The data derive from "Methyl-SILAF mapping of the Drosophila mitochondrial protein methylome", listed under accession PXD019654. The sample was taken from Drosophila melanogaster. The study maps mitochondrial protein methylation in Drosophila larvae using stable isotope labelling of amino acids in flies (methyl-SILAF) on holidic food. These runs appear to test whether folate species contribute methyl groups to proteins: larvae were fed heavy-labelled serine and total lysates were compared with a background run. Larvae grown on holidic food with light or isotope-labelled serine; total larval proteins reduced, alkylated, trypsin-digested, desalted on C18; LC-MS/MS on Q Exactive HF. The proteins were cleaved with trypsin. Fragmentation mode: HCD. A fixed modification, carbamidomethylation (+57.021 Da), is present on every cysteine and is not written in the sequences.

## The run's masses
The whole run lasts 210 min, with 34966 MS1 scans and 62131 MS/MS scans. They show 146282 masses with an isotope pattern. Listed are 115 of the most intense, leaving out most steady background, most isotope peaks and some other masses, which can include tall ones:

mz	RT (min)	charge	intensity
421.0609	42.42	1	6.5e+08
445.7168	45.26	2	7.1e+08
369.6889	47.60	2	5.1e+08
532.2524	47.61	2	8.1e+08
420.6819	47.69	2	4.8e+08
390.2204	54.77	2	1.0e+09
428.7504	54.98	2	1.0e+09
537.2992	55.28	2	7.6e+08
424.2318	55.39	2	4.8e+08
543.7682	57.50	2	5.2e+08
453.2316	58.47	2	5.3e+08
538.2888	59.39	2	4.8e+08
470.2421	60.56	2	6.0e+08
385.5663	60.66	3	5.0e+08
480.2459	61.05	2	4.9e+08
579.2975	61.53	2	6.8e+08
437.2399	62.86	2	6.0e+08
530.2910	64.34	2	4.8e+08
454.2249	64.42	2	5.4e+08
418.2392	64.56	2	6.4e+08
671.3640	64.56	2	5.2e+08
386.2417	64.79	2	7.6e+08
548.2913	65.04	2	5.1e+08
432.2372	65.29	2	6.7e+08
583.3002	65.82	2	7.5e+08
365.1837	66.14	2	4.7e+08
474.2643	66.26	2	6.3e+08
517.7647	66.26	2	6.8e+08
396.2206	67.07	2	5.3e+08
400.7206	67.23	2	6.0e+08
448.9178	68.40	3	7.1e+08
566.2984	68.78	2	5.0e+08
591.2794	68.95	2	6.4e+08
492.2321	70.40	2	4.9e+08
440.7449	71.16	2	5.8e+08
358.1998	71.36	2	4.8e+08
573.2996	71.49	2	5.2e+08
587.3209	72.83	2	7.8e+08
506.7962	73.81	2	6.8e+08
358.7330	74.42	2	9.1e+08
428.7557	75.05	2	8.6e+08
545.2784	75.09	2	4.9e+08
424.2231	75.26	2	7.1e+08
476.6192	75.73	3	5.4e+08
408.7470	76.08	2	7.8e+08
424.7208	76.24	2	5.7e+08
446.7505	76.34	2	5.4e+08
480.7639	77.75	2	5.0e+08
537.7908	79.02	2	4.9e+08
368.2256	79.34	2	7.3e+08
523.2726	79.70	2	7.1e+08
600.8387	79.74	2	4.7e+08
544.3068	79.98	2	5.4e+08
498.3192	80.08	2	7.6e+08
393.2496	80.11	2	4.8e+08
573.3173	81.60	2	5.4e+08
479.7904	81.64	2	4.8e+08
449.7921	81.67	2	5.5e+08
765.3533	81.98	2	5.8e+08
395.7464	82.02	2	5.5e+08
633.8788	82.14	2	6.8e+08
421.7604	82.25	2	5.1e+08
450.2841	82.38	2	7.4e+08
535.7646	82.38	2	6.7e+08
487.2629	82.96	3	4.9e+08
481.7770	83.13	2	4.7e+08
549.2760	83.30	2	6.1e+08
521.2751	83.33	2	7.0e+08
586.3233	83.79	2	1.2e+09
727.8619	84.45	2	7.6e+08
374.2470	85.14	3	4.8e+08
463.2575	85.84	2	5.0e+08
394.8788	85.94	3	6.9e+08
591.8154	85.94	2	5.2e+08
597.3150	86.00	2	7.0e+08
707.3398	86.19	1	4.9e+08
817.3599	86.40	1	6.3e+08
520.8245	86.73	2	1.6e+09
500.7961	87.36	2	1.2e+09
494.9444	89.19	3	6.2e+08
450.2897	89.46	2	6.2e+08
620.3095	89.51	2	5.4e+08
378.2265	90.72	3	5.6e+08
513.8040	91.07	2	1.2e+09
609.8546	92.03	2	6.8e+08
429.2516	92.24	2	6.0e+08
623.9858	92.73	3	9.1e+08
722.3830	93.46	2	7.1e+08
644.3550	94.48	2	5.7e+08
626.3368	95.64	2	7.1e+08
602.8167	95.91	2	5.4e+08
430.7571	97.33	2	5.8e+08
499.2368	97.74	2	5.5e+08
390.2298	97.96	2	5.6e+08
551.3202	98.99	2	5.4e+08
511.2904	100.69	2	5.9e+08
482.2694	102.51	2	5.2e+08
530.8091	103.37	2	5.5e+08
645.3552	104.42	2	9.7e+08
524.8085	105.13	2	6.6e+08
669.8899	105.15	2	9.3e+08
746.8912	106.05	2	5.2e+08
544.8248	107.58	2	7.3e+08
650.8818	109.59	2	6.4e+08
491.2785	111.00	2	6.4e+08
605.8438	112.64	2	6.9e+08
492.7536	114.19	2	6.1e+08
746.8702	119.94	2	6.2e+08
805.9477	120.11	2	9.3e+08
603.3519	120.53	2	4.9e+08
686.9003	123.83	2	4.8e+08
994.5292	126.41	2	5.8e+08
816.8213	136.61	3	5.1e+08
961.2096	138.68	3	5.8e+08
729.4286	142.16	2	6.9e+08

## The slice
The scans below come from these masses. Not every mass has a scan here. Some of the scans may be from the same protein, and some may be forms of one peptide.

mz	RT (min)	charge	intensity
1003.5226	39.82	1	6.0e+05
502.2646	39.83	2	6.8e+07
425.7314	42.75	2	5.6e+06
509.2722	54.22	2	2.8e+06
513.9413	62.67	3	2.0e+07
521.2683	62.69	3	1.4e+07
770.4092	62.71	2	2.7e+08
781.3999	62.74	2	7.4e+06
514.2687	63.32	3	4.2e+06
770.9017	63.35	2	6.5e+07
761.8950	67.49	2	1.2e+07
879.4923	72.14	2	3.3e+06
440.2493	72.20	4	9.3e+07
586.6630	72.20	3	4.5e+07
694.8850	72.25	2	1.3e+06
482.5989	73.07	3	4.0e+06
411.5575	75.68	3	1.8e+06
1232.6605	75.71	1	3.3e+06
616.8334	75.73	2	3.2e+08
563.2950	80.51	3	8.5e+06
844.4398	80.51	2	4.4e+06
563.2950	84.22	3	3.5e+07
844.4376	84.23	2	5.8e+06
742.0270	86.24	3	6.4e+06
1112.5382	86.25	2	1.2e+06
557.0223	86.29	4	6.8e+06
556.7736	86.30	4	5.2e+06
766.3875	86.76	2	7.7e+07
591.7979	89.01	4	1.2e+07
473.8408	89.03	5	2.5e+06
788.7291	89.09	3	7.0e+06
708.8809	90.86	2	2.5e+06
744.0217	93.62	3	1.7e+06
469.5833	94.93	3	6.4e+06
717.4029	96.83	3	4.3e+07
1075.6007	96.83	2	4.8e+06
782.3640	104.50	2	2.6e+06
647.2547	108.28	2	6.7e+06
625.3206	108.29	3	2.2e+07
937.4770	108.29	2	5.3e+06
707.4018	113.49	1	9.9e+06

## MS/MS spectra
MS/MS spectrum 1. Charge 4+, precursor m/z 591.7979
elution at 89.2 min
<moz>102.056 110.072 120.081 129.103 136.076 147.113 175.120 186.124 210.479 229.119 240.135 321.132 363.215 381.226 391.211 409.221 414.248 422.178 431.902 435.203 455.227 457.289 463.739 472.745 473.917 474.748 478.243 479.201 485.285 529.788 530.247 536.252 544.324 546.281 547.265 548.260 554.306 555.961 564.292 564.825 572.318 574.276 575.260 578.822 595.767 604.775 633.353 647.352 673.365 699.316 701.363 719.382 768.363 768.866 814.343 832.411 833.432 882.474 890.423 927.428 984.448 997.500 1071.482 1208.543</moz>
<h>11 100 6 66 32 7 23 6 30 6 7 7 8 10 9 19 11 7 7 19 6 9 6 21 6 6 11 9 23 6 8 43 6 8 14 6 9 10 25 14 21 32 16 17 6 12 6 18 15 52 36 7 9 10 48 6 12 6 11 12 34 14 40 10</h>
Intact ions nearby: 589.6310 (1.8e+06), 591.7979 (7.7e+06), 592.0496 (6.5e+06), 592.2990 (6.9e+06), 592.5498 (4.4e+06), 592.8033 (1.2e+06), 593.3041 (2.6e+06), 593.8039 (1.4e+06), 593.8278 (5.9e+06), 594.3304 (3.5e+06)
Fragment matches:
175.120 → y1 +R
435.203 → y3 +ME
536.252 → y4 +T
699.316 → y5 +Y
814.343 → y6 +D
927.428 → y7 +L
984.448 → y8 +G
1071.482 → y9 +S
1208.543 → y10 +H
604.775 → y10²⁺
768.363 → y13²⁺ +DIV
832.411 → y14²⁺ +K
414.248 → b4
485.285 → b5 +A
572.318 → b6 +S
701.363 → b7 +E
472.745 → b9²⁺ +KD
578.822 → b11²⁺ +IV
647.352 → b12²⁺ +H
431.902 → b12³⁺
719.382 → b14²⁺ +SG
833.432 → b16²⁺ +LD
555.961 → b16³⁺
595.767 → y10-H2O²⁺
554.306 → b6-H2O
463.739 → b9-H2O²⁺
457.289 → a5
544.324 → a6
673.365 → a7
229.119 → int. DI
102.056 → Imm-E
110.072 → Imm-H
136.076 → Imm-Y
768.866 → y13²⁺ 13C
First choice: RISGASEKDIVHSGLDYTMER [99%]
Protein: Glutamate dehydrogenase, mitochondrial (Gdh, P54385)

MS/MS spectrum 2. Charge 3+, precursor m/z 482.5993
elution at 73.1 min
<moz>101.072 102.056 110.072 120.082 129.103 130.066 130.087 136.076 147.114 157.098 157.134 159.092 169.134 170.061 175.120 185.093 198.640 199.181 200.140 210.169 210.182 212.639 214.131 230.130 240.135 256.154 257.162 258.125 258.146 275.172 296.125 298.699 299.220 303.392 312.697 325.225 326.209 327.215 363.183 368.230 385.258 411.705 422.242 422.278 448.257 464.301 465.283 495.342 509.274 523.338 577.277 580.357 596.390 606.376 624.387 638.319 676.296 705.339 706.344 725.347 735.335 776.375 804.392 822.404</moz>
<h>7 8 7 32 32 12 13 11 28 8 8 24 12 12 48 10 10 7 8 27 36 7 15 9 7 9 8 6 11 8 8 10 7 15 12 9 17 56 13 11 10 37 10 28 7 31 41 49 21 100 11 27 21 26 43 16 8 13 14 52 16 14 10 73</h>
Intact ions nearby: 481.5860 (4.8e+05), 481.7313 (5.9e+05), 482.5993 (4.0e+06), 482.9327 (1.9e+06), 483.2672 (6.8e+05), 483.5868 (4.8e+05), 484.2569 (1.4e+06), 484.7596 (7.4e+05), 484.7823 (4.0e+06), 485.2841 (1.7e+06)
Fragment matches:
147.114 → y1 +K
275.172 → y2 +Q
422.242 → y3 +F
509.274 → y4 +S
638.319 → y5 +E
725.347 → y6 +S
822.404 → y7 +P
411.705 → y7²⁺
214.131 → b2 +GR
327.215 → b3 +I
212.639 → b4²⁺ +P
523.338 → b5 +V
624.387 → b6 +T
312.697 → b6²⁺
129.103 → y1-H2O
130.087 → y1-NH3
257.162 → y2-H2O
258.146 → y2-NH3
804.392 → y7-H2O
606.376 → b6-H2O
299.220 → a3
495.342 → a5
596.390 → a6
157.098 → int. PS-CO
185.093 → int. PS
676.296 → int. PSESFQ
101.072 → Imm-Q
102.056 → Imm-E
120.082 → Imm-F
First choice: GRIPVTPSESFQK [99%]
Protein: Glutamate dehydrogenase, mitochondrial (Gdh, P54385)

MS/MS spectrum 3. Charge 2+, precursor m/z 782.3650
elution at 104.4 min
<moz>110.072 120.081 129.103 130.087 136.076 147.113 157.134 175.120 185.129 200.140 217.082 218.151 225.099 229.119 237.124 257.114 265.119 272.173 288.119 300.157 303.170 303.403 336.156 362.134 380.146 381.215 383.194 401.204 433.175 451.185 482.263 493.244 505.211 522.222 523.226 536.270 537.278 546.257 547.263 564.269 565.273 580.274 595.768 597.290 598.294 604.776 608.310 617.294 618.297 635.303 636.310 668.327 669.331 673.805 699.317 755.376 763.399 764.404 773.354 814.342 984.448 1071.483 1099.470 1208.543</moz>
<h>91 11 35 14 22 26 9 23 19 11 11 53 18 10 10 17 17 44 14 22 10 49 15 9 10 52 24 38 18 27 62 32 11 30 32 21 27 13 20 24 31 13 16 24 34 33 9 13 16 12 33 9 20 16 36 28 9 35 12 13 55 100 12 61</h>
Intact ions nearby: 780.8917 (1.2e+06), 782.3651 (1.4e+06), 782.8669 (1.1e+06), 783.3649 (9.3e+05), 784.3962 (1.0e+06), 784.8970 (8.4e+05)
Against scan 1, this peptide measures about 800.45 Da lighter. The peaks in common include scan 1's y1, y5, y6, y8, y9, y10 and y10²⁺.
Fragment matches:
175.120 → y1 +R
699.317 → y5
814.342 → y6 +D
984.448 → y8 +GL
1071.483 → y9 +S
1208.543 → y10 +H
604.776 → y10²⁺
257.114 → b2 +(fo)-DI
493.244 → b4 +VH
580.274 → b5 +S
595.768 → y10-H2O²⁺
229.119 → a2
773.354 → parent-H2O²⁺
362.134 → int. DYT-H2O
380.146 → int. DYT
110.072 → Imm-H
136.076 → Imm-Y
First choice: (fo)-DIVHSGLDYTMER [60%]
Protein: Glutamate dehydrogenase, mitochondrial (Gdh, P54385), if the peptide is right

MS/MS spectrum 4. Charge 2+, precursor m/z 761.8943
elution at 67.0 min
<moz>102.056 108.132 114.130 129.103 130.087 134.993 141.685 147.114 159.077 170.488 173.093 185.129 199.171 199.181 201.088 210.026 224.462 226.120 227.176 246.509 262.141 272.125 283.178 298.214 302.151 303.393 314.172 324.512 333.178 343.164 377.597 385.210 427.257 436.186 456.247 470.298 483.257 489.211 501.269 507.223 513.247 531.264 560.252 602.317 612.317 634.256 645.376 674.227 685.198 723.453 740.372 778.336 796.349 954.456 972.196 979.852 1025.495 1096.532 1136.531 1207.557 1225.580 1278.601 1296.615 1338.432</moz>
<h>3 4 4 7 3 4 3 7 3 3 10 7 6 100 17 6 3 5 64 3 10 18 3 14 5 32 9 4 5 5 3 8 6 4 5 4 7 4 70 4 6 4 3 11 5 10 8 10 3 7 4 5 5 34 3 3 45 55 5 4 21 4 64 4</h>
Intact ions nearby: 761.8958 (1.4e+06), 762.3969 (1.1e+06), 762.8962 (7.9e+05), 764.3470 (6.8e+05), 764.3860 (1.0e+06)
Fragment matches:
147.114 → y1 +K
262.141 → y2 +D
333.178 → y3 +A
501.269 → y5 +PA
602.317 → y6 +T
954.456 → y10
1025.495 → y11 +A
513.247 → y11²⁺
1096.532 → y12 +A
1225.580 → y13 +E
1296.615 → y14 +A
227.176 → b2 +II
298.214 → b3 +A
427.257 → b4 +E
129.103 → y1-H2O
130.087 → y1-NH3
483.257 → y5-H2O
1207.557 → y13-H2O
1278.601 → y14-H2O
199.181 → a2
173.093 → int. AE-CO
185.129 → int. IA
201.088 → int. AE
272.125 → int. AEA
314.172 → int. IAE
343.164 → int. AEAA
385.210 → int. IAEA
102.056 → Imm-E
First choice: IIAEAAN(-nh3)GPTTPAADK [70%]
Protein: Glutamate dehydrogenase, mitochondrial (Gdh, P54385), if the peptide is right

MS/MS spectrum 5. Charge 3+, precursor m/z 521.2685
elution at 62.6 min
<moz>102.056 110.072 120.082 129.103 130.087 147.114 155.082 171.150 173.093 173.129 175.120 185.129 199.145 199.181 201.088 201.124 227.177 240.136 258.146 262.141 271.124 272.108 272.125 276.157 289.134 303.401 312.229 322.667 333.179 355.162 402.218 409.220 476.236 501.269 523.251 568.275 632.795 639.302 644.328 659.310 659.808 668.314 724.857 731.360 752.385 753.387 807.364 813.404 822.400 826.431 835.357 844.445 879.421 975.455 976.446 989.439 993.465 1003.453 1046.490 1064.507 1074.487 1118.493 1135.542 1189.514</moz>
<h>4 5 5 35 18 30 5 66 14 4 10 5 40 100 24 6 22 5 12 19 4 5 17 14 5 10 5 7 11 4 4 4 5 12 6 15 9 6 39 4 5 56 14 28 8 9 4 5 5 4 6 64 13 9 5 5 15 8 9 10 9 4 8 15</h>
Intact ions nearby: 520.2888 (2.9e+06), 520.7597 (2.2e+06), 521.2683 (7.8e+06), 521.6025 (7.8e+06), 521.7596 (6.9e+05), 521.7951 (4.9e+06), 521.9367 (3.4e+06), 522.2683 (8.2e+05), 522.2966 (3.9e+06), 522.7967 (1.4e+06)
Fragment matches:
147.114 → y1 +K
355.162 → y3 +AD(na)
523.251 → y5 +PA
822.400 → y8 +PTT
879.421 → y9 +G
993.465 → y10 +N
1064.507 → y11 +A
1135.542 → y12 +A
568.275 → y12²⁺
632.795 → y13²⁺ +E
668.314 → y14²⁺ +A
724.857 → y15²⁺ +I
227.177 → b2 +II
129.103 → y1-H2O
130.087 → y1-NH3
975.455 → y10-H2O
976.446 → y10-NH3
1046.490 → y11-H2O
659.310 → y14-H2O²⁺
199.181 → a2
240.136 → int. PAA
272.125 → int. AEA
102.056 → Imm-E
659.808 → y14-H2O²⁺ 13C
First choice: IIAEAANGPTTPAADK, carrying a sodium ion in place of a proton (+21.982 Da) at an undetermined site [90%]
Protein: Glutamate dehydrogenase, mitochondrial (Gdh, P54385)

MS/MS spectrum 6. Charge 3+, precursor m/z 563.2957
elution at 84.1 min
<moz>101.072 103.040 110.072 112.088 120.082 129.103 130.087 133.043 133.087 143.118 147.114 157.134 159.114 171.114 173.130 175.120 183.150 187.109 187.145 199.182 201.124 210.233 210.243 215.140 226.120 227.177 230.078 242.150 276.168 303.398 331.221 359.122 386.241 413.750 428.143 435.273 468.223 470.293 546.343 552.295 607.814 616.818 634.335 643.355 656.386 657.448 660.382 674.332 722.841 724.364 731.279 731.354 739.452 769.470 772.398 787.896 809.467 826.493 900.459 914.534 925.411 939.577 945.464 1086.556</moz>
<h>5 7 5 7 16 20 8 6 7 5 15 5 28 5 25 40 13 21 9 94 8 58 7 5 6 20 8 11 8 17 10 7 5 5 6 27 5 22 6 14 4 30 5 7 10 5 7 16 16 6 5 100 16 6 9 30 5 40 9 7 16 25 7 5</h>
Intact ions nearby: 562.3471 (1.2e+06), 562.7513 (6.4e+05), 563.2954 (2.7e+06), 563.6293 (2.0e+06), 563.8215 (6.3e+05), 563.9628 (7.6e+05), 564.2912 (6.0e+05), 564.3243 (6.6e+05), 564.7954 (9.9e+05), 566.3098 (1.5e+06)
Fragment matches:
175.120 → y1 +R
331.221 → y2 +R
660.382 → y5 +SLE
552.295 → y9²⁺
616.818 → y10²⁺ +E
674.332 → y11²⁺ +D
731.354 → y12²⁺ +N
787.896 → y13²⁺ +I
227.177 → b2 +II
643.355 → y5-NH3
772.398 → y6-NH3
900.459 → y7-NH3
1086.556 → y9-NH3
607.814 → y10-H2O²⁺
722.841 → y12-NH3²⁺
199.182 → a2
159.114 → int. SV-CO
173.130 → int. SL-CO
187.109 → int. SV
201.124 → int. SL
230.078 → int. ND
359.122 → int. NDE
101.072 → Imm-Q
112.088 → Imm-R-NH3
First choice: IINDESVQESLERR [99%]
Protein: Glutamate dehydrogenase, mitochondrial (Gdh, P54385)

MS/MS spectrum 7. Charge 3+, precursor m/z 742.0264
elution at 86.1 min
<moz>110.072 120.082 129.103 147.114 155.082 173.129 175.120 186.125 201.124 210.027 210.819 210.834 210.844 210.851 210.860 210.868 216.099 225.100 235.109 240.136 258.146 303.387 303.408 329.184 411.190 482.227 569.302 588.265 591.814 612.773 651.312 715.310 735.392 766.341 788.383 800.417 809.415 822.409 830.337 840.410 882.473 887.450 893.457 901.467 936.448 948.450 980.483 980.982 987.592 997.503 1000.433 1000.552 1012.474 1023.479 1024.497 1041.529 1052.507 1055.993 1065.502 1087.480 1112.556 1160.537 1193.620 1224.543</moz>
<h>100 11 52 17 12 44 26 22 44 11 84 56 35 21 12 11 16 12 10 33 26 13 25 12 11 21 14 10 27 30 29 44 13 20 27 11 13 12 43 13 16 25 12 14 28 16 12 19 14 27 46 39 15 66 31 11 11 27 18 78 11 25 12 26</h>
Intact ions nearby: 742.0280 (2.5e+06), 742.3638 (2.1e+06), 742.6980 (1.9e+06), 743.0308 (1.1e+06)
Fragment matches:
175.120 → y1 +R
715.310 → y5
830.337 → y6 +D
1087.480 → y9 +SGL
1224.543 → y10 +H
612.773 → y10²⁺
840.410 → y14²⁺
948.450 → y16²⁺ +SE
1012.474 → y18²⁺ +GA
1055.993 → y19²⁺ +S
201.124 → b2 +IS
258.146 → b3 +G
329.184 → b4 +A
788.383 → b8
901.467 → b9 +I
569.302 → b11²⁺ +VH
887.450 → b17²⁺
651.312 → y5-CH4SO
766.341 → y6-CH4SO
936.448 → y8-CH4SO
1023.479 → y9-CH4SO
1160.537 → y10-CH4SO
980.483 → y18-CH4SO²⁺
240.136 → b3-H2O
173.129 → a2
216.099 → int. SGA
225.100 → int. HS
110.072 → Imm-H
980.982 → y18-CH4SO²⁺ 13C
First choice: ISGASEKDIVHSGLDYTM(ox)ER [99%]
Protein: Glutamate dehydrogenase, mitochondrial (Gdh, P54385)

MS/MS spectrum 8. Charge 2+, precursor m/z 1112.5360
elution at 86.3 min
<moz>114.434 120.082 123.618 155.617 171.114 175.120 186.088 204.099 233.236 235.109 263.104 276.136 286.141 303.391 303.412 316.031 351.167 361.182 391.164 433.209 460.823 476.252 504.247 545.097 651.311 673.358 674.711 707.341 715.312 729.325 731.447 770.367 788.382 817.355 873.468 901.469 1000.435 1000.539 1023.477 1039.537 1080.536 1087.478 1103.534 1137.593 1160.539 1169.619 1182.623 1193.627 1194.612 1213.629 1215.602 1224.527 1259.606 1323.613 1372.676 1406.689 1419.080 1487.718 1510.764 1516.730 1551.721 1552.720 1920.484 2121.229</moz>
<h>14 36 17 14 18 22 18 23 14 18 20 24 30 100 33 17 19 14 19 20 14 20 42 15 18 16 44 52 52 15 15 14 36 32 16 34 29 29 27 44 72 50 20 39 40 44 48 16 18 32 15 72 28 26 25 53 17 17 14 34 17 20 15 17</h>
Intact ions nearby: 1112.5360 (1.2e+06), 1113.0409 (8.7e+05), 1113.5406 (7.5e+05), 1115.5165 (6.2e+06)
The same neutral mass as scan 7, in a different charge state and at about the same time. Recurring here: scan 7's b8, b9, y1, y5, y9 and y10.
Fragment matches:
175.120 → y1 +R
715.312 → y5
1000.435 → y8 +GLD
1087.478 → y9 +S
1224.527 → y10 +H
1323.613 → y11 +V
1551.721 → y13 +DI
673.358 → b7
788.382 → b8 +D
901.469 → b9 +I
1000.539 → b10 +V
1137.593 → b11 +H
651.311 → y5-CH4SO
1023.477 → y9-CH4SO
1160.539 → y10-CH4SO
1259.606 → y11-CH4SO
1487.718 → y13-CH4SO
770.367 → b8-H2O
873.468 → a9
1080.536 → parent-CH4SO²⁺
1103.534 → parent-H2O²⁺
286.141 → int. GLD
1552.720 → y13 13C
First choice: ISGASEKDIVHSGLDYTM(ox)ER [90%]
Protein: Glutamate dehydrogenase, mitochondrial (Gdh, P54385)

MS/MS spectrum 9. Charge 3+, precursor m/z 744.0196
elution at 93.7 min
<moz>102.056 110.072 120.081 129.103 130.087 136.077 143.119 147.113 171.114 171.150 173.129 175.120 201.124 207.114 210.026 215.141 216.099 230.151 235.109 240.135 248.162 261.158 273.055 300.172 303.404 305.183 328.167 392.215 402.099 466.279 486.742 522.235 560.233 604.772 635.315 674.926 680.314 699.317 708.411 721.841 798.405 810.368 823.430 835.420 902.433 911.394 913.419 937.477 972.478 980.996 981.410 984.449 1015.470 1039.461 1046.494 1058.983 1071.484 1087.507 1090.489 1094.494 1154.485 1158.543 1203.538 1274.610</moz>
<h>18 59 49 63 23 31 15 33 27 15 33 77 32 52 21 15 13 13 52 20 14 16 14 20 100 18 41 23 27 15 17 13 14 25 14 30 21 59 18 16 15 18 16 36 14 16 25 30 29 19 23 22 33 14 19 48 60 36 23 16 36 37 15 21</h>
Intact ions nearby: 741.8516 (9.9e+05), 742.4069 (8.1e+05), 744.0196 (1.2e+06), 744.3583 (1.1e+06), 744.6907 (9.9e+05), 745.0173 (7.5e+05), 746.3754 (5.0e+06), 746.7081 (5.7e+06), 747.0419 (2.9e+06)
Fragment matches:
175.120 → y1 +R
699.317 → y5
984.449 → y8 +GLD
1071.484 → y9 +S
604.772 → y10²⁺ +H
1015.470 → y18²⁺
1058.983 → y19²⁺ +S
201.124 → b2 +IS
810.368 → b8
240.135 → b3-H2O
173.129 → a2
230.151 → a3
216.099 → int. SGA
102.056 → Imm-E
110.072 → Imm-H
136.077 → Imm-Y
First choice: ISGASEKDIVHSGLDYTMER + a sodium ion in place of a proton (+21.982 Da) (site open) [40%]
Protein: Glutamate dehydrogenase, mitochondrial (Gdh, P54385), if the peptide is right

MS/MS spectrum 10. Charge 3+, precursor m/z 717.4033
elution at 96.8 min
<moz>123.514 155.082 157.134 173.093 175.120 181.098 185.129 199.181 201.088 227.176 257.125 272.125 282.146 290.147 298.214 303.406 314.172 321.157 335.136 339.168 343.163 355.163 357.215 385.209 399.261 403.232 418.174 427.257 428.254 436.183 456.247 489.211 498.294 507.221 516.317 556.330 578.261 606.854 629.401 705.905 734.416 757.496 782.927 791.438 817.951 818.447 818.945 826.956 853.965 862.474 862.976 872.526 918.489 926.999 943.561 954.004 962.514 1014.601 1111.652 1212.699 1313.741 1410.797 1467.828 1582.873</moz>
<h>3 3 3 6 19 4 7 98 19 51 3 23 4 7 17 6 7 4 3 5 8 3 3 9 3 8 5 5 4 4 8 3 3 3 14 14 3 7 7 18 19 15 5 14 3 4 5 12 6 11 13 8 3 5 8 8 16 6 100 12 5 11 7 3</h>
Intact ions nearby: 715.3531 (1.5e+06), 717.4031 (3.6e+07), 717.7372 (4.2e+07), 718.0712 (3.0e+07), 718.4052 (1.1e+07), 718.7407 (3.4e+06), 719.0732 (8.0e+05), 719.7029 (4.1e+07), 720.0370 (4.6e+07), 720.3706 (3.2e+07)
Compared with scan 5, the neutral mass is about 588.40 Da heavier. Shared peaks include that scan's b2. Shifted by that mass, divided by the ion's charge: scan 5's y3 to 943.561 (y8 here), y5 to 1111.652 (y10 here), y8 to 1410.797 (y13 here), y9 to 1467.828 (y14 here), y12²⁺ to 862.474 (y17²⁺ here).
Fragment matches:
175.120 → y1 +R
290.147 → y2 +D
403.232 → y3 +I
516.317 → y4 +L
629.401 → y5 +I
757.496 → y6 +K
872.526 → y7 +D
943.561 → y8 +A
1014.601 → y9 +A
1111.652 → y10 +P
556.330 → y10²⁺
1212.699 → y11 +T
606.854 → y11²⁺
1313.741 → y12 +T
1410.797 → y13 +P
705.905 → y13²⁺
1467.828 → y14 +G
734.416 → y14²⁺
791.438 → y15²⁺ +N
826.956 → y16²⁺ +A
862.474 → y17²⁺ +A
926.999 → y18²⁺ +E
962.514 → y19²⁺ +A
227.176 → b2 +II
298.214 → b3 +A
427.257 → b4 +E
498.294 → b5 +A
817.951 → b17²⁺
428.254 → y7-NH3²⁺
782.927 → y15-NH3²⁺
818.447 → y16-NH3²⁺
853.965 → y17-NH3²⁺
918.489 → y18-NH3²⁺
954.004 → y19-NH3²⁺
199.181 → a2
399.261 → a4
155.082 → int. GP
157.134 → int. IA-CO
173.093 → int. AE-CO
185.129 → int. IA
201.088 → int. AE
257.125 → int. AAN
272.125 → int. AEA
314.172 → int. IAE
343.163 → int. AEAA
355.163 → int. PAAD
357.215 → int. DKI
385.209 → int. IAEA
818.945 → y16-NH3²⁺ 13C
862.976 → y17²⁺ 13C
First choice: IIAEAANGPTTPAADKILIDR [99%]
Protein: Glutamate dehydrogenase, mitochondrial (Gdh, P54385)

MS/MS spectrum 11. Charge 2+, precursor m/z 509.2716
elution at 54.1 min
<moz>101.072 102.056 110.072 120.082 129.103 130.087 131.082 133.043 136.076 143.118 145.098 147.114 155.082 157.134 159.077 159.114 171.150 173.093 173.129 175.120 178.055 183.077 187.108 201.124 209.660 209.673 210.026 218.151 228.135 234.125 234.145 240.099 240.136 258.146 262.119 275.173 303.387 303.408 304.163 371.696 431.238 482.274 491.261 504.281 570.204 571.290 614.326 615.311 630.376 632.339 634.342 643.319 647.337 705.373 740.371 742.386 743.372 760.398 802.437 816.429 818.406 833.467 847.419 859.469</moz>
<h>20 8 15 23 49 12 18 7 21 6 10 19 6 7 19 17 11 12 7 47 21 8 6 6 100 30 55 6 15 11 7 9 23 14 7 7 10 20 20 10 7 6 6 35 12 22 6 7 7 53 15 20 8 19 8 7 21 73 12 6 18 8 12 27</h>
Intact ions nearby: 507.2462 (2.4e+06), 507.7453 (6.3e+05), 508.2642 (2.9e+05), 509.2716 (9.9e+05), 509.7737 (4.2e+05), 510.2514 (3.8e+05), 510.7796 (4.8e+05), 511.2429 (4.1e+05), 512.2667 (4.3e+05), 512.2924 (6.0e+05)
Fragment matches:
175.120 → y1 +R
304.163 → y2 +E
504.281 → y4 +SI
632.339 → y5 +Q
760.398 → y6 +Q
859.469 → y7 +V
159.077 → b2 +AS
258.146 → b3 +V
614.326 → y5-H2O
615.311 → y5-NH3
742.386 → y6-H2O
743.372 → y6-NH3
371.696 → y6-H2O²⁺
240.136 → b3-H2O
131.082 → a2
101.072 → Imm-Q
102.056 → Imm-E
First choice: ASVQQSIER [99%]
Protein: Glutamate dehydrogenase, mitochondrial (Gdh, P54385)

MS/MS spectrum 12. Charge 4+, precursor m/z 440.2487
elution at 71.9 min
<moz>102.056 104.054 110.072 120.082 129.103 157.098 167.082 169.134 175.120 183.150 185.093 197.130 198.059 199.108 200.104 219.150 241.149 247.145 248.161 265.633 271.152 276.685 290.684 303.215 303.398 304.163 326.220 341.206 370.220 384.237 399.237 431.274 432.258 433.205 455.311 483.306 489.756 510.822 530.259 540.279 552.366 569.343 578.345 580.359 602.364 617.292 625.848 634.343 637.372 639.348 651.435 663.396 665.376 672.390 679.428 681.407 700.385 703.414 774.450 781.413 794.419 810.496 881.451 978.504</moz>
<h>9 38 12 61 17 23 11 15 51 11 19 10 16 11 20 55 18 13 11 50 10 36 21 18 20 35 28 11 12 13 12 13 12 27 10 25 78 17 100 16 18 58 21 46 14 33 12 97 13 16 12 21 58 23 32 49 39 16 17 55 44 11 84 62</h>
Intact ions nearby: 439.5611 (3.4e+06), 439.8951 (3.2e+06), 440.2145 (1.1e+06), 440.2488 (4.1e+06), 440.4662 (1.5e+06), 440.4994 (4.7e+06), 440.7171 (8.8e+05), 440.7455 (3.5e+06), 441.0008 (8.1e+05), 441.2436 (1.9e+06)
Fragment matches:
175.120 → y1 +R
303.215 → y2 +K
431.274 → y3 +Q
578.345 → y4 +F
665.376 → y5 +S
794.419 → y6 +E
881.451 → y7 +S
978.504 → y8 +P
489.756 → y8²⁺
540.279 → y9²⁺ +T
157.098 → b2 +VG
370.220 → b4 +GR
483.306 → b5 +I
580.359 → b6 +P
290.684 → b6²⁺
679.428 → b7 +V
129.103 → a2
455.311 → a5
552.366 → a6
651.435 → a7
271.152 → int. GGR
384.237 → int. GGRI
102.056 → Imm-E
120.082 → Imm-F
First choice: VGGRIPVTPSESFQKR [99%]
Protein: Glutamate dehydrogenase, mitochondrial (Gdh, P54385)

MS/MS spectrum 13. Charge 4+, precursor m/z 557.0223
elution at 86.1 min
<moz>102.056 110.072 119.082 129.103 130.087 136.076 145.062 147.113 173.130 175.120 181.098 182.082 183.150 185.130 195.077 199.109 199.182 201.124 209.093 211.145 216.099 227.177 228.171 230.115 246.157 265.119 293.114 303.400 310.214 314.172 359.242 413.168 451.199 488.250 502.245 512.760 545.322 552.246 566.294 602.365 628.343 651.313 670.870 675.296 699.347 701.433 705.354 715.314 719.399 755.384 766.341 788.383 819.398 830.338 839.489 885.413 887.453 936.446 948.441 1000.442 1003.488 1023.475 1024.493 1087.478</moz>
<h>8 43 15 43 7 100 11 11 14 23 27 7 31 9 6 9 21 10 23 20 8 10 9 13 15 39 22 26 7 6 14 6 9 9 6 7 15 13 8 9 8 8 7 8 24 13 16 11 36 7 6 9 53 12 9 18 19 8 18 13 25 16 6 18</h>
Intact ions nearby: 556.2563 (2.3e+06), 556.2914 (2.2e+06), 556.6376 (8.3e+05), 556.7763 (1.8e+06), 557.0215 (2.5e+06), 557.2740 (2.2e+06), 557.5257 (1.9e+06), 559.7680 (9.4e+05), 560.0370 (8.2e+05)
Fragment matches:
175.120 → y1 +R
451.199 → y3 +M(ox)E
552.246 → y4 +T
715.314 → y5 +Y
830.338 → y6 +D
1000.442 → y8 +GL
1087.478 → y9 +S
948.441 → y16²⁺
201.124 → b2 +IS
788.383 → b8
755.384 → b15²⁺
488.250 → y4-CH4SO
651.313 → y5-CH4SO
766.341 → y6-CH4SO
936.446 → y8-CH4SO
1023.475 → y9-CH4SO
173.130 → a2
216.099 → int. SGA
102.056 → Imm-E
110.072 → Imm-H
136.076 → Imm-Y
First choice: ISGASEKDIVHSGLDYTM(ox)ER at M+1 [99%]
Protein: Glutamate dehydrogenase, mitochondrial (Gdh, P54385)

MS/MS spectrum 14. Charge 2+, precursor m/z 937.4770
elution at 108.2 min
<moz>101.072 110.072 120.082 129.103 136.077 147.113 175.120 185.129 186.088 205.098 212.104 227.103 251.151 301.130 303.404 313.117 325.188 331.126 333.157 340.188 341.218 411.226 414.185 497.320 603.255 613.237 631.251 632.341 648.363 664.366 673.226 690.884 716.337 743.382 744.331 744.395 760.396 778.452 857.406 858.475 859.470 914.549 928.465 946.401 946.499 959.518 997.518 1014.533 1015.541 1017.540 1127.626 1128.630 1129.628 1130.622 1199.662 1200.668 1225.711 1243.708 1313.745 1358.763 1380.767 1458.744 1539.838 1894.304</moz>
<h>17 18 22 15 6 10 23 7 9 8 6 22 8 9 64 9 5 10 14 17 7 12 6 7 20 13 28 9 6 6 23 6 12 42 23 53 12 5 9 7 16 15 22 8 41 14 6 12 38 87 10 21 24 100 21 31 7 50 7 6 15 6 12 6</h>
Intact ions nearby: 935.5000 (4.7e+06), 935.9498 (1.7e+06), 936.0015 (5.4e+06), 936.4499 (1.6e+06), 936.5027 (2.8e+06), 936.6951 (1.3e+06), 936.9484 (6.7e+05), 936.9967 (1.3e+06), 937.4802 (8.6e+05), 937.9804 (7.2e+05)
Relative to scan 11, the neutral mass is about 856.41 Da heavier. The peaks in common include scan 11's y1, y5, y6 and y7.
Fragment matches:
175.120 → y1 +R
632.341 → y5
760.396 → y6 +Q
859.470 → y7 +V
946.499 → y8 +S
1017.540 → y9 +A
1130.622 → y10 +L
1243.708 → y11 +L
1380.767 → y12 +H
690.884 → y12²⁺
331.126 → b3 +ESN
631.251 → b5 +YH
744.331 → b6 +L
928.465 → b8 +LA
743.382 → y6-NH3
1225.711 → y11-H2O
313.117 → b3-H2O
613.237 → b5-H2O
603.255 → a5
716.337 → a6
185.129 → int. LA
251.151 → int. HL
301.130 → int. YH
101.072 → Imm-Q
110.072 → Imm-H
136.077 → Imm-Y
First choice: ESNYHLLASVQQSIER [99%]
Protein: Glutamate dehydrogenase, mitochondrial (Gdh, P54385)

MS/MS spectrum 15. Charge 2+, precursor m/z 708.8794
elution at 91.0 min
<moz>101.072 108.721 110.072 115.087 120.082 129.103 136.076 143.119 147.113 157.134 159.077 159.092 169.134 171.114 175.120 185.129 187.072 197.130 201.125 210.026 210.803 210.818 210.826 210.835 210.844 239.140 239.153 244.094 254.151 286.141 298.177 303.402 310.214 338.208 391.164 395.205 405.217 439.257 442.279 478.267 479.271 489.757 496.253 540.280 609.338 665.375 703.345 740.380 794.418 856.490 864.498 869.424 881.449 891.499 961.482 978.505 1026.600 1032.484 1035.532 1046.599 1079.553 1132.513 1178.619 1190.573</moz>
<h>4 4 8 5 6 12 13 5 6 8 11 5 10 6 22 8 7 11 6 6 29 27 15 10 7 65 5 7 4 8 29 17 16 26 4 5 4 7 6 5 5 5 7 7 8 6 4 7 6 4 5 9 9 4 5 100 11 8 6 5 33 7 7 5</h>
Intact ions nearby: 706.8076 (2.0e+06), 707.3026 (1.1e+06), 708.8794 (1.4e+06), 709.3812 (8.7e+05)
Relative to scan 12, this peptide measures about 341.22 Da lighter. The peaks in common include scan 12's y1, y5, y6, y7, y8, y8²⁺ and y9²⁺. Moved by the same mass: that scan's b6 to 239.140 (b2 here), b7 to 338.208 (b3 here).
Fragment matches:
175.120 → y1 +R
665.375 → y5
794.418 → y6 +E
881.449 → y7 +S
978.505 → y8 +P
489.757 → y8²⁺
1079.553 → y9 +T
540.280 → y9²⁺
1178.619 → y10 +V
239.140 → b2 +(fo)-IP
338.208 → b3 +V
439.257 → b4 +T
961.482 → y8-NH3
310.214 → a3
169.134 → int. PV-CO
197.130 → int. PV
201.125 → int. VT
286.141 → int. TPS
298.177 → int. PVT
101.072 → Imm-Q
120.082 → Imm-F
First choice: (fo)-IPVTPSESFQKR [80%]
Protein: Glutamate dehydrogenase, mitochondrial (Gdh, P54385), if the peptide is right

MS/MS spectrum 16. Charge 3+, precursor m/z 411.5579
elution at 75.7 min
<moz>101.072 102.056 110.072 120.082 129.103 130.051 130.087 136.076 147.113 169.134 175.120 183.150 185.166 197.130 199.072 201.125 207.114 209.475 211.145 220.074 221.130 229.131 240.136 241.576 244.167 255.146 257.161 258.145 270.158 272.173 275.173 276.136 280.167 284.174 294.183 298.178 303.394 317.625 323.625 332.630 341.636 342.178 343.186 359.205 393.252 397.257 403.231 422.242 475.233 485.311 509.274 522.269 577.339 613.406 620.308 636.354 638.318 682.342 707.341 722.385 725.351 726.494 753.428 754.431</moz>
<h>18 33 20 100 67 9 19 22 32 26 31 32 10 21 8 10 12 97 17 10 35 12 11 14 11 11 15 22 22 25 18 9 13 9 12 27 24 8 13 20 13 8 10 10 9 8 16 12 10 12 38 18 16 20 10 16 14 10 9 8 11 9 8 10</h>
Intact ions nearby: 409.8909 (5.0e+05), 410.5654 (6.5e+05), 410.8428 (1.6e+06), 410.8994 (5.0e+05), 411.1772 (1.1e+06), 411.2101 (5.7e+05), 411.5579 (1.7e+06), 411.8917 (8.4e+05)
Against scan 2, the neutral mass is about 213.12 Da lighter. Shared peaks include that scan's y1, y2, y3, y4, y5 and y6.
Fragment matches:
147.113 → y1 +K
275.173 → y2 +Q
422.242 → y3 +F
509.274 → y4 +S
638.318 → y5 +E
725.351 → y6 +S
211.145 → b2 +IP
129.103 → y1-H2O
130.087 → y1-NH3
257.161 → y2-H2O
258.145 → y2-NH3
620.308 → y5-H2O
707.341 → y6-H2O
393.252 → b4-H2O
577.339 → b6-H2O
183.150 → a2
280.167 → int. PVT-H2O
298.178 → int. PVT
101.072 → Imm-Q
102.056 → Imm-E
120.082 → Imm-F
First choice: IPVTPSESFQK [99%]
Protein: Glutamate dehydrogenase, mitochondrial (Gdh, P54385)

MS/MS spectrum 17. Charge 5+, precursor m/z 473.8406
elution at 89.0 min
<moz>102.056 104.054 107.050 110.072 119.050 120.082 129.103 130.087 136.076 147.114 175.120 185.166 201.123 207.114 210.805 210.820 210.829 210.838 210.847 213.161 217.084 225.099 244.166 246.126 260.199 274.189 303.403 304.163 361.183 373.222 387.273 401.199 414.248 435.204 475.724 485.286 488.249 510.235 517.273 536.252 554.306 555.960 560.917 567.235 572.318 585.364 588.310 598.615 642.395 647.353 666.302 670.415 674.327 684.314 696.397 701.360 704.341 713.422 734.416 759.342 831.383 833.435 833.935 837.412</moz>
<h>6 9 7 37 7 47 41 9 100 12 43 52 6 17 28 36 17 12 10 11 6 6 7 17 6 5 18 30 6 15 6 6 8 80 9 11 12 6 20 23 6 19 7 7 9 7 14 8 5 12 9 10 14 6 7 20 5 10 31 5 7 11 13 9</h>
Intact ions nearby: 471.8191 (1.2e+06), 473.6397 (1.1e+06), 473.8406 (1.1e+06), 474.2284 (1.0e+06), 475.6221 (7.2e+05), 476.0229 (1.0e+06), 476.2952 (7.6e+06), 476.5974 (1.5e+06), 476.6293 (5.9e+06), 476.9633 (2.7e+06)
Fragment matches:
175.120 → y1 +R
304.163 → y2 +E
435.204 → y3 +M
536.252 → y4 +T
414.248 → b4
485.286 → b5 +A
572.318 → b6 +S
701.360 → b7 +E
647.353 → b12²⁺
833.435 → b16²⁺
555.960 → b16³⁺
554.306 → b6-H2O
185.166 → int. IV-CO
201.123 → int. IS
213.161 → int. IV
217.084 → int. SE
225.099 → int. HS
102.056 → Imm-E
104.054 → Imm-M
110.072 → Imm-H
136.076 → Imm-Y
833.935 → b16²⁺ 13C
First choice: RISGASEKDIVHSGLDYTMER at M+1 [99%]
Protein: Glutamate dehydrogenase, mitochondrial (Gdh, P54385)

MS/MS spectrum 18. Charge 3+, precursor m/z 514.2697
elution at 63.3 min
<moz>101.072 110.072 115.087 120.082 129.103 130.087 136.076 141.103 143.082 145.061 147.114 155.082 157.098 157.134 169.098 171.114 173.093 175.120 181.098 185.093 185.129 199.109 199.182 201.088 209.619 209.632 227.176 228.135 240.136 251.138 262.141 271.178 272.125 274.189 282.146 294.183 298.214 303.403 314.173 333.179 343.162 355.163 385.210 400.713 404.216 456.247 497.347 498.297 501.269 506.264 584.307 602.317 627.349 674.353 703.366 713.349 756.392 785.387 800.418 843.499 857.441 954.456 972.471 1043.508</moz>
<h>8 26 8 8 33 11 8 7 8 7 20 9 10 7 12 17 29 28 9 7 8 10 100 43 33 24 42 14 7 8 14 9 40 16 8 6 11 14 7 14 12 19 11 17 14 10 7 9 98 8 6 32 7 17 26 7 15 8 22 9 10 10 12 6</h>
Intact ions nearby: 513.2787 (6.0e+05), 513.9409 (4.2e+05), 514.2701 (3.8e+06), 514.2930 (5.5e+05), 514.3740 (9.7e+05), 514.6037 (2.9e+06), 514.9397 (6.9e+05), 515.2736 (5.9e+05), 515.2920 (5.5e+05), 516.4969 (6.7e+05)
Relative to scan 5, the neutral mass is about 21.00 Da lighter. The peaks in common include scan 5's b2 and y1. Shifted by that mass: scan 5's y10 to 972.471, y11 to 1043.508.
Fragment matches:
147.114 → y1 +K
262.141 → y2 +D
333.179 → y3 +A
404.216 → y4 +A
501.269 → y5 +P
251.138 → y5²⁺
602.317 → y6 +T
703.366 → y7 +T
800.418 → y8 +P
400.713 → y8²⁺
857.441 → y9 +G
972.471 → y10 +N(deam)
1043.508 → y11 +A
227.176 → b2 +II
298.214 → b3 +A
498.297 → b5 +EA
129.103 → y1-H2O
130.087 → y1-NH3
584.307 → y6-H2O
954.456 → y10-H2O
199.182 → a2
115.087 → int. AA-CO
141.103 → int. PA-CO
143.082 → int. AA
155.082 → int. GP
157.134 → int. IA-CO
169.098 → int. PA
171.114 → int. PT-CO
173.093 → int. AE-CO
181.098 → int. PT-H2O
185.129 → int. IA
199.109 → int. PT
201.088 → int. AE
240.136 → int. PAA
272.125 → int. AEA
314.173 → int. IAE
343.162 → int. AEAA
355.163 → int. PAAD
385.210 → int. IAEA
First choice: IIAEAAN(deam)GPTTPAADK [99%]
Protein: Glutamate dehydrogenase, mitochondrial (Gdh, P54385)

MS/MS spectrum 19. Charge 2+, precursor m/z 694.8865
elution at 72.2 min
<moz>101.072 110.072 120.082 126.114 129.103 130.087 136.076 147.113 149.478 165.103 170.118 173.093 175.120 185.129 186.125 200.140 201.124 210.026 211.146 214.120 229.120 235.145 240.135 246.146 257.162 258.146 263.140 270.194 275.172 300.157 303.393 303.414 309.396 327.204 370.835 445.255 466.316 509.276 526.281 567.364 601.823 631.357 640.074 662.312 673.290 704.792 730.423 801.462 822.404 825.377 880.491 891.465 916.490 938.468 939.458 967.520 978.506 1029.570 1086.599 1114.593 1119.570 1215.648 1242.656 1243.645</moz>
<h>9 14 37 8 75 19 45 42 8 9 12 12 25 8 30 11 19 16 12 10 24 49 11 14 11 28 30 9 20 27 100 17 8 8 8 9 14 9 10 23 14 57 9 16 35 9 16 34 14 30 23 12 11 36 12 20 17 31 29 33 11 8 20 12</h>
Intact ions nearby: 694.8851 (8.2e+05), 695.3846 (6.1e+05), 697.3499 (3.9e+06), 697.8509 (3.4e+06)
Compared with scan 2, the neutral mass is about 57.02 Da lighter. Shared peaks include scan 2's y1, y2, y4 and y7. Shifted by that mass: scan 2's b3 to 270.194 (b2 here), b5 to 466.316 (b4 here), b6 to 567.364 (b5 here).
Fragment matches:
147.113 → y1 +K
275.172 → y2 +Q
509.276 → y4 +SF
822.404 → y7 +PSE
1119.570 → y10 +PVT
270.194 → b2 +RI
466.316 → b4 +PV
567.364 → b5 +T
880.491 → b8 +PSE
967.520 → b9 +S
1114.593 → b10 +F
1242.656 → b11 +Q
129.103 → y1-H2O
130.087 → y1-NH3
257.162 → y2-H2O
258.146 → y2-NH3
1086.599 → a10
101.072 → Imm-Q
120.082 → Imm-F
First choice: RIPVTPSESFQK [99%]
Protein: Glutamate dehydrogenase, mitochondrial (Gdh, P54385)

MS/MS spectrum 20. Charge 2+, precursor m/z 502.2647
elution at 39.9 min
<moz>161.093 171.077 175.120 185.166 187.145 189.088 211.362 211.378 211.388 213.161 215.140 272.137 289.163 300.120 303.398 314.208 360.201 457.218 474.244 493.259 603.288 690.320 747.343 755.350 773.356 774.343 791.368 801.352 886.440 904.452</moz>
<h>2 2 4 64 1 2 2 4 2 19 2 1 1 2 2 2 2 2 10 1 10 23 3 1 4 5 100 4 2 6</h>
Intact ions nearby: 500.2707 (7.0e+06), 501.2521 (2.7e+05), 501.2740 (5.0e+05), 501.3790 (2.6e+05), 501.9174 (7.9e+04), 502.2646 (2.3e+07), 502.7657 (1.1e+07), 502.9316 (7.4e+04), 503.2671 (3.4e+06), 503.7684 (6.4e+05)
Fragment matches:
175.120 → y1 +R
289.163 → y2 +N
360.201 → y3 +A
474.244 → y4 +N
603.288 → y5 +E
690.320 → y6 +S
791.368 → y7 +T
904.452 → y8 +I
213.161 → b2 +VI
314.208 → b3 +T
272.137 → y2-NH3
457.218 → y4-NH3
773.356 → y7-H2O
774.343 → y7-NH3
886.440 → y8-H2O
185.166 → a2
493.259 → parent-H2O²⁺
161.093 → int. TS-CO
171.077 → int. TS-H2O
187.145 → int. IT-CO
189.088 → int. TS
215.140 → int. IT
First choice: VITSENANR [99%]
Protein: Glutamate dehydrogenase, mitochondrial (Gdh, P54385)

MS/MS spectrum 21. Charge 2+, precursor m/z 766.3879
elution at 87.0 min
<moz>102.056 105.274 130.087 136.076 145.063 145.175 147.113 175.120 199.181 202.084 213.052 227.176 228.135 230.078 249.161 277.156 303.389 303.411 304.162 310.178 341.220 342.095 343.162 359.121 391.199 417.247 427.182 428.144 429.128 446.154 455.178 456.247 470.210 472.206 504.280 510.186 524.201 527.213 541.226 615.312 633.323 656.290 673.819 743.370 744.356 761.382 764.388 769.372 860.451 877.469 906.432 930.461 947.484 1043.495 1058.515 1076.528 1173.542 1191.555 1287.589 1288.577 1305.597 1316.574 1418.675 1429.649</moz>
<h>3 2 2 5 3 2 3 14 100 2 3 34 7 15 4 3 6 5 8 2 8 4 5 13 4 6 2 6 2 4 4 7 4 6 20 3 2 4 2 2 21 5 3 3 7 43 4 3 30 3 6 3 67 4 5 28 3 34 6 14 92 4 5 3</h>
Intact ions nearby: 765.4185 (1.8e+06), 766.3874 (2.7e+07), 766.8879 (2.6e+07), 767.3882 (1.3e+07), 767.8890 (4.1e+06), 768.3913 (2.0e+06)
Compared with scan 6, the neutral mass is about 156.10 Da lighter. Shared peaks include that scan's b2 and y1. Shifted by that mass: that scan's y5 to 504.280 (y4 here).
Fragment matches:
175.120 → y1 +R
304.162 → y2 +E
417.247 → y3 +L
504.280 → y4 +S
633.323 → y5 +E
761.382 → y6 +Q
860.451 → y7 +V
947.484 → y8 +S
1076.528 → y9 +E
1191.555 → y10 +D
1305.597 → y11 +N
1418.675 → y12 +I
227.176 → b2 +II
341.220 → b3 +N
456.247 → b4 +D
615.312 → y5-H2O
743.370 → y6-H2O
744.356 → y6-NH3
930.461 → y8-NH3
1058.515 → y9-H2O
1173.542 → y10-H2O
1287.589 → y11-H2O
1288.577 → y11-NH3
199.181 → a2
202.084 → int. ND-CO
228.135 → int. IN
230.078 → int. ND
343.162 → int. IND
359.121 → int. NDE
446.154 → int. NDES
472.206 → int. INDE
102.056 → Imm-E
First choice: IINDESVQESLER [99%]
Protein: Glutamate dehydrogenase, mitochondrial (Gdh, P54385)

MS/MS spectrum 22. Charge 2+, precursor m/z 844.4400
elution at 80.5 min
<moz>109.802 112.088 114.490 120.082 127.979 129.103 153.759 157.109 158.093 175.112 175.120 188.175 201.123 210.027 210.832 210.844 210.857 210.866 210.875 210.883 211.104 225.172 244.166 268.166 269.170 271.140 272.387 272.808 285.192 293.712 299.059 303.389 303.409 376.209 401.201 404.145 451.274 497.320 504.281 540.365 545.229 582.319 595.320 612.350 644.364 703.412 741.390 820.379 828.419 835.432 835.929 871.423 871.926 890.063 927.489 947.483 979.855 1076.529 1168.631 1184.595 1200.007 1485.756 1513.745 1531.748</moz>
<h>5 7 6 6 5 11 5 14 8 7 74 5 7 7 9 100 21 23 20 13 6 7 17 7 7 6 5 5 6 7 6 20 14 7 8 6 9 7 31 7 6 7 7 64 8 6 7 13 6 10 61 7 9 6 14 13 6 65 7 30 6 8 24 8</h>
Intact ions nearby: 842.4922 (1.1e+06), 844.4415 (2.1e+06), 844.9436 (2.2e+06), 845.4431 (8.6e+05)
Compared with scan 21, the neutral mass is about 156.10 Da heavier. The peaks in common include scan 21's y1, y4, y8 and y9. Shifted by that mass: scan 21's b3 to 497.320 (b4 here), b4 to 612.350 (b5 here).
Fragment matches:
175.120 → y1 +R
504.281 → y4 +SLE
947.483 → y8
1076.529 → y9 +E
1531.748 → y13
497.320 → b4
612.350 → b5 +D
741.390 → b6 +E
828.419 → b7 +S
927.489 → b8 +V
1184.595 → b10 +QE
1513.745 → b13 +SLE
157.109 → y1-H2O
158.093 → y1-NH3
595.320 → b5-NH3
1485.756 → a13
835.432 → parent-H2O²⁺
835.929 → parent-NH3²⁺
201.123 → int. SL
112.088 → Imm-R-NH3
First choice: RIINDESVQESLER [99%]
Protein: Glutamate dehydrogenase, mitochondrial (Gdh, P54385)

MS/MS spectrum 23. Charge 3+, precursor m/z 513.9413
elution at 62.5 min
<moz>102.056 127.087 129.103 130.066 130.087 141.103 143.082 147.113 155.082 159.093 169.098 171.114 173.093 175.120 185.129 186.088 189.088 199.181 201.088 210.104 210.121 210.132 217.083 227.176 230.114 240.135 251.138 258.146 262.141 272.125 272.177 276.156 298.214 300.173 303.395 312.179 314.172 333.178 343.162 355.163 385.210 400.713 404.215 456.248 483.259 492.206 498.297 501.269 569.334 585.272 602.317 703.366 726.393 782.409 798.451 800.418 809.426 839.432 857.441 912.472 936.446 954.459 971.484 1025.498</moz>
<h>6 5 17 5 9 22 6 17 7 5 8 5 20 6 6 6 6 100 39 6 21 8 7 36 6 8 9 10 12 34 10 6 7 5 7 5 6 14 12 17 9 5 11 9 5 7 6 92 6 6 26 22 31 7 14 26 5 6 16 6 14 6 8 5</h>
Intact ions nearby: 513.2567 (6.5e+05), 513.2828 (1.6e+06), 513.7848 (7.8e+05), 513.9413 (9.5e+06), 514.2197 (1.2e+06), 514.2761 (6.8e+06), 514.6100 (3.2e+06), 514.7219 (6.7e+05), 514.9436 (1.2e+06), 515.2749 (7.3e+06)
Compared with scan 18, this peptide measures about 0.99 Da lighter. Recurring here: scan 18's y4, y5, y5²⁺, y6, y7, y8, y8²⁺ and y9. Shifted by that mass: scan 18's y10 to 971.484.
Fragment matches:
147.113 → y1 +K
262.141 → y2 +D
333.178 → y3 +A
404.215 → y4 +A
501.269 → y5 +P
251.138 → y5²⁺
602.317 → y6 +T
703.366 → y7 +T
800.418 → y8 +P
400.713 → y8²⁺
857.441 → y9 +G
971.484 → y10 +N
227.176 → b2 +II
298.214 → b3 +A
498.297 → b5 +EA
569.334 → b6 +A
129.103 → y1-H2O
130.087 → y1-NH3
483.259 → y5-H2O
782.409 → y8-H2O
839.432 → y9-H2O
954.459 → y10-NH3
1025.498 → y11-NH3
199.181 → a2
127.087 → int. GP-CO
141.103 → int. PA-CO
143.082 → int. AA
155.082 → int. GP
169.098 → int. PA
173.093 → int. AE-CO
185.129 → int. IA
186.088 → int. AN
201.088 → int. AE
240.135 → int. PAA
272.125 → int. AEA
314.172 → int. IAE
343.162 → int. AEAA
355.163 → int. PAAD
385.210 → int. IAEA
102.056 → Imm-E
First choice: IIAEAANGPTTPAADK [99%]
Protein: Glutamate dehydrogenase, mitochondrial (Gdh, P54385)

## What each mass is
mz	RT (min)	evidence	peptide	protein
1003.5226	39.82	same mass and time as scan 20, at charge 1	VITSENANR	Gdh
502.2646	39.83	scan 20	VITSENANR	Gdh
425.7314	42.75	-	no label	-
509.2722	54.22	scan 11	ASVQQSIER	Gdh
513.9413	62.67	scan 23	IIAEAANGPTTPAADK	Gdh
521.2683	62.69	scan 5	IIAEAANGPTTPAADK plus a sodium ion in place of a proton (+21.982 Da), site not determined	Gdh
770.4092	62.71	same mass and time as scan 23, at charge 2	IIAEAANGPTTPAADK	Gdh
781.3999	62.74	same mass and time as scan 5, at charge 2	IIAEAANGPTTPAADK plus a sodium ion in place of a proton (+21.982 Da), site not determined	Gdh
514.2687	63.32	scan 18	IIAEAAN(deam)GPTTPAADK	Gdh
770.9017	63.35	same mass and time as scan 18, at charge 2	IIAEAAN(deam)GPTTPAADK	Gdh
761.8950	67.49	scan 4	IIAEAAN(-nh3)GPTTPAADK (uncertain)	Gdh, if the peptide is right
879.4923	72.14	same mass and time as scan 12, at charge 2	VGGRIPVTPSESFQKR	Gdh
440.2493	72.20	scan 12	VGGRIPVTPSESFQKR	Gdh
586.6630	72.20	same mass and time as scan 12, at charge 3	VGGRIPVTPSESFQKR	Gdh
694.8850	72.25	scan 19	RIPVTPSESFQK	Gdh
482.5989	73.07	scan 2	GRIPVTPSESFQK	Gdh
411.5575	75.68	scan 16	IPVTPSESFQK	Gdh
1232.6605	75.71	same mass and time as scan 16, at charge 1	IPVTPSESFQK	Gdh
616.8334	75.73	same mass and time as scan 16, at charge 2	IPVTPSESFQK	Gdh
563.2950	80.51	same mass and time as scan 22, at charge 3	RIINDESVQESLER	Gdh
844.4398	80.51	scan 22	RIINDESVQESLER	Gdh
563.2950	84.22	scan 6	IINDESVQESLERR	Gdh
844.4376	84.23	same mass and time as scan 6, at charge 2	IINDESVQESLERR	Gdh
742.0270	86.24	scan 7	ISGASEKDIVHSGLDYTM(ox)ER	Gdh
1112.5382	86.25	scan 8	ISGASEKDIVHSGLDYTM(ox)ER	Gdh
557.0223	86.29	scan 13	ISGASEKDIVHSGLDYTM(ox)ER at M+1	Gdh
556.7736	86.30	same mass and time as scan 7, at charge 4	ISGASEKDIVHSGLDYTM(ox)ER	Gdh
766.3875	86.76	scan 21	IINDESVQESLER	Gdh
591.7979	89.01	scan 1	RISGASEKDIVHSGLDYTMER	Gdh
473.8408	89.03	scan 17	RISGASEKDIVHSGLDYTMER at M+1	Gdh
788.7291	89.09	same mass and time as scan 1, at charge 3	RISGASEKDIVHSGLDYTMER	Gdh
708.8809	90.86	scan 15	(fo)-IPVTPSESFQKR (uncertain)	Gdh, if the peptide is right
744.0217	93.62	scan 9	ISGASEKDIVHSGLDYTMER + a sodium ion in place of a proton (+21.982 Da) (site open) (only a guess)	Gdh, if the peptide is right
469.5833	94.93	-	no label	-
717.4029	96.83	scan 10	IIAEAANGPTTPAADKILIDR	Gdh
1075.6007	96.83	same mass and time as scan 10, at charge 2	IIAEAANGPTTPAADKILIDR	Gdh
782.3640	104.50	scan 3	(fo)-DIVHSGLDYTMER (uncertain)	Gdh, if the peptide is right
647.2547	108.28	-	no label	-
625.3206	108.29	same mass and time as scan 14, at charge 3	ESNYHLLASVQQSIER	Gdh
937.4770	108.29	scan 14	ESNYHLLASVQQSIER	Gdh
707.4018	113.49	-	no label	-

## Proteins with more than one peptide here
- Scans 1, 2, 5, 6, 7, 8, 10, 11, 12, 13, 14, 16, 17, 18, 19, 20, 21, 22 and 23: 14 peptides of Glutamate dehydrogenase, mitochondrial (Gdh, P54385). These scans cover residues 379-387, 392-412, 453-482 and 486-521 of its 562 residues. Scans 3, 4, 9 and 15 may belong here too.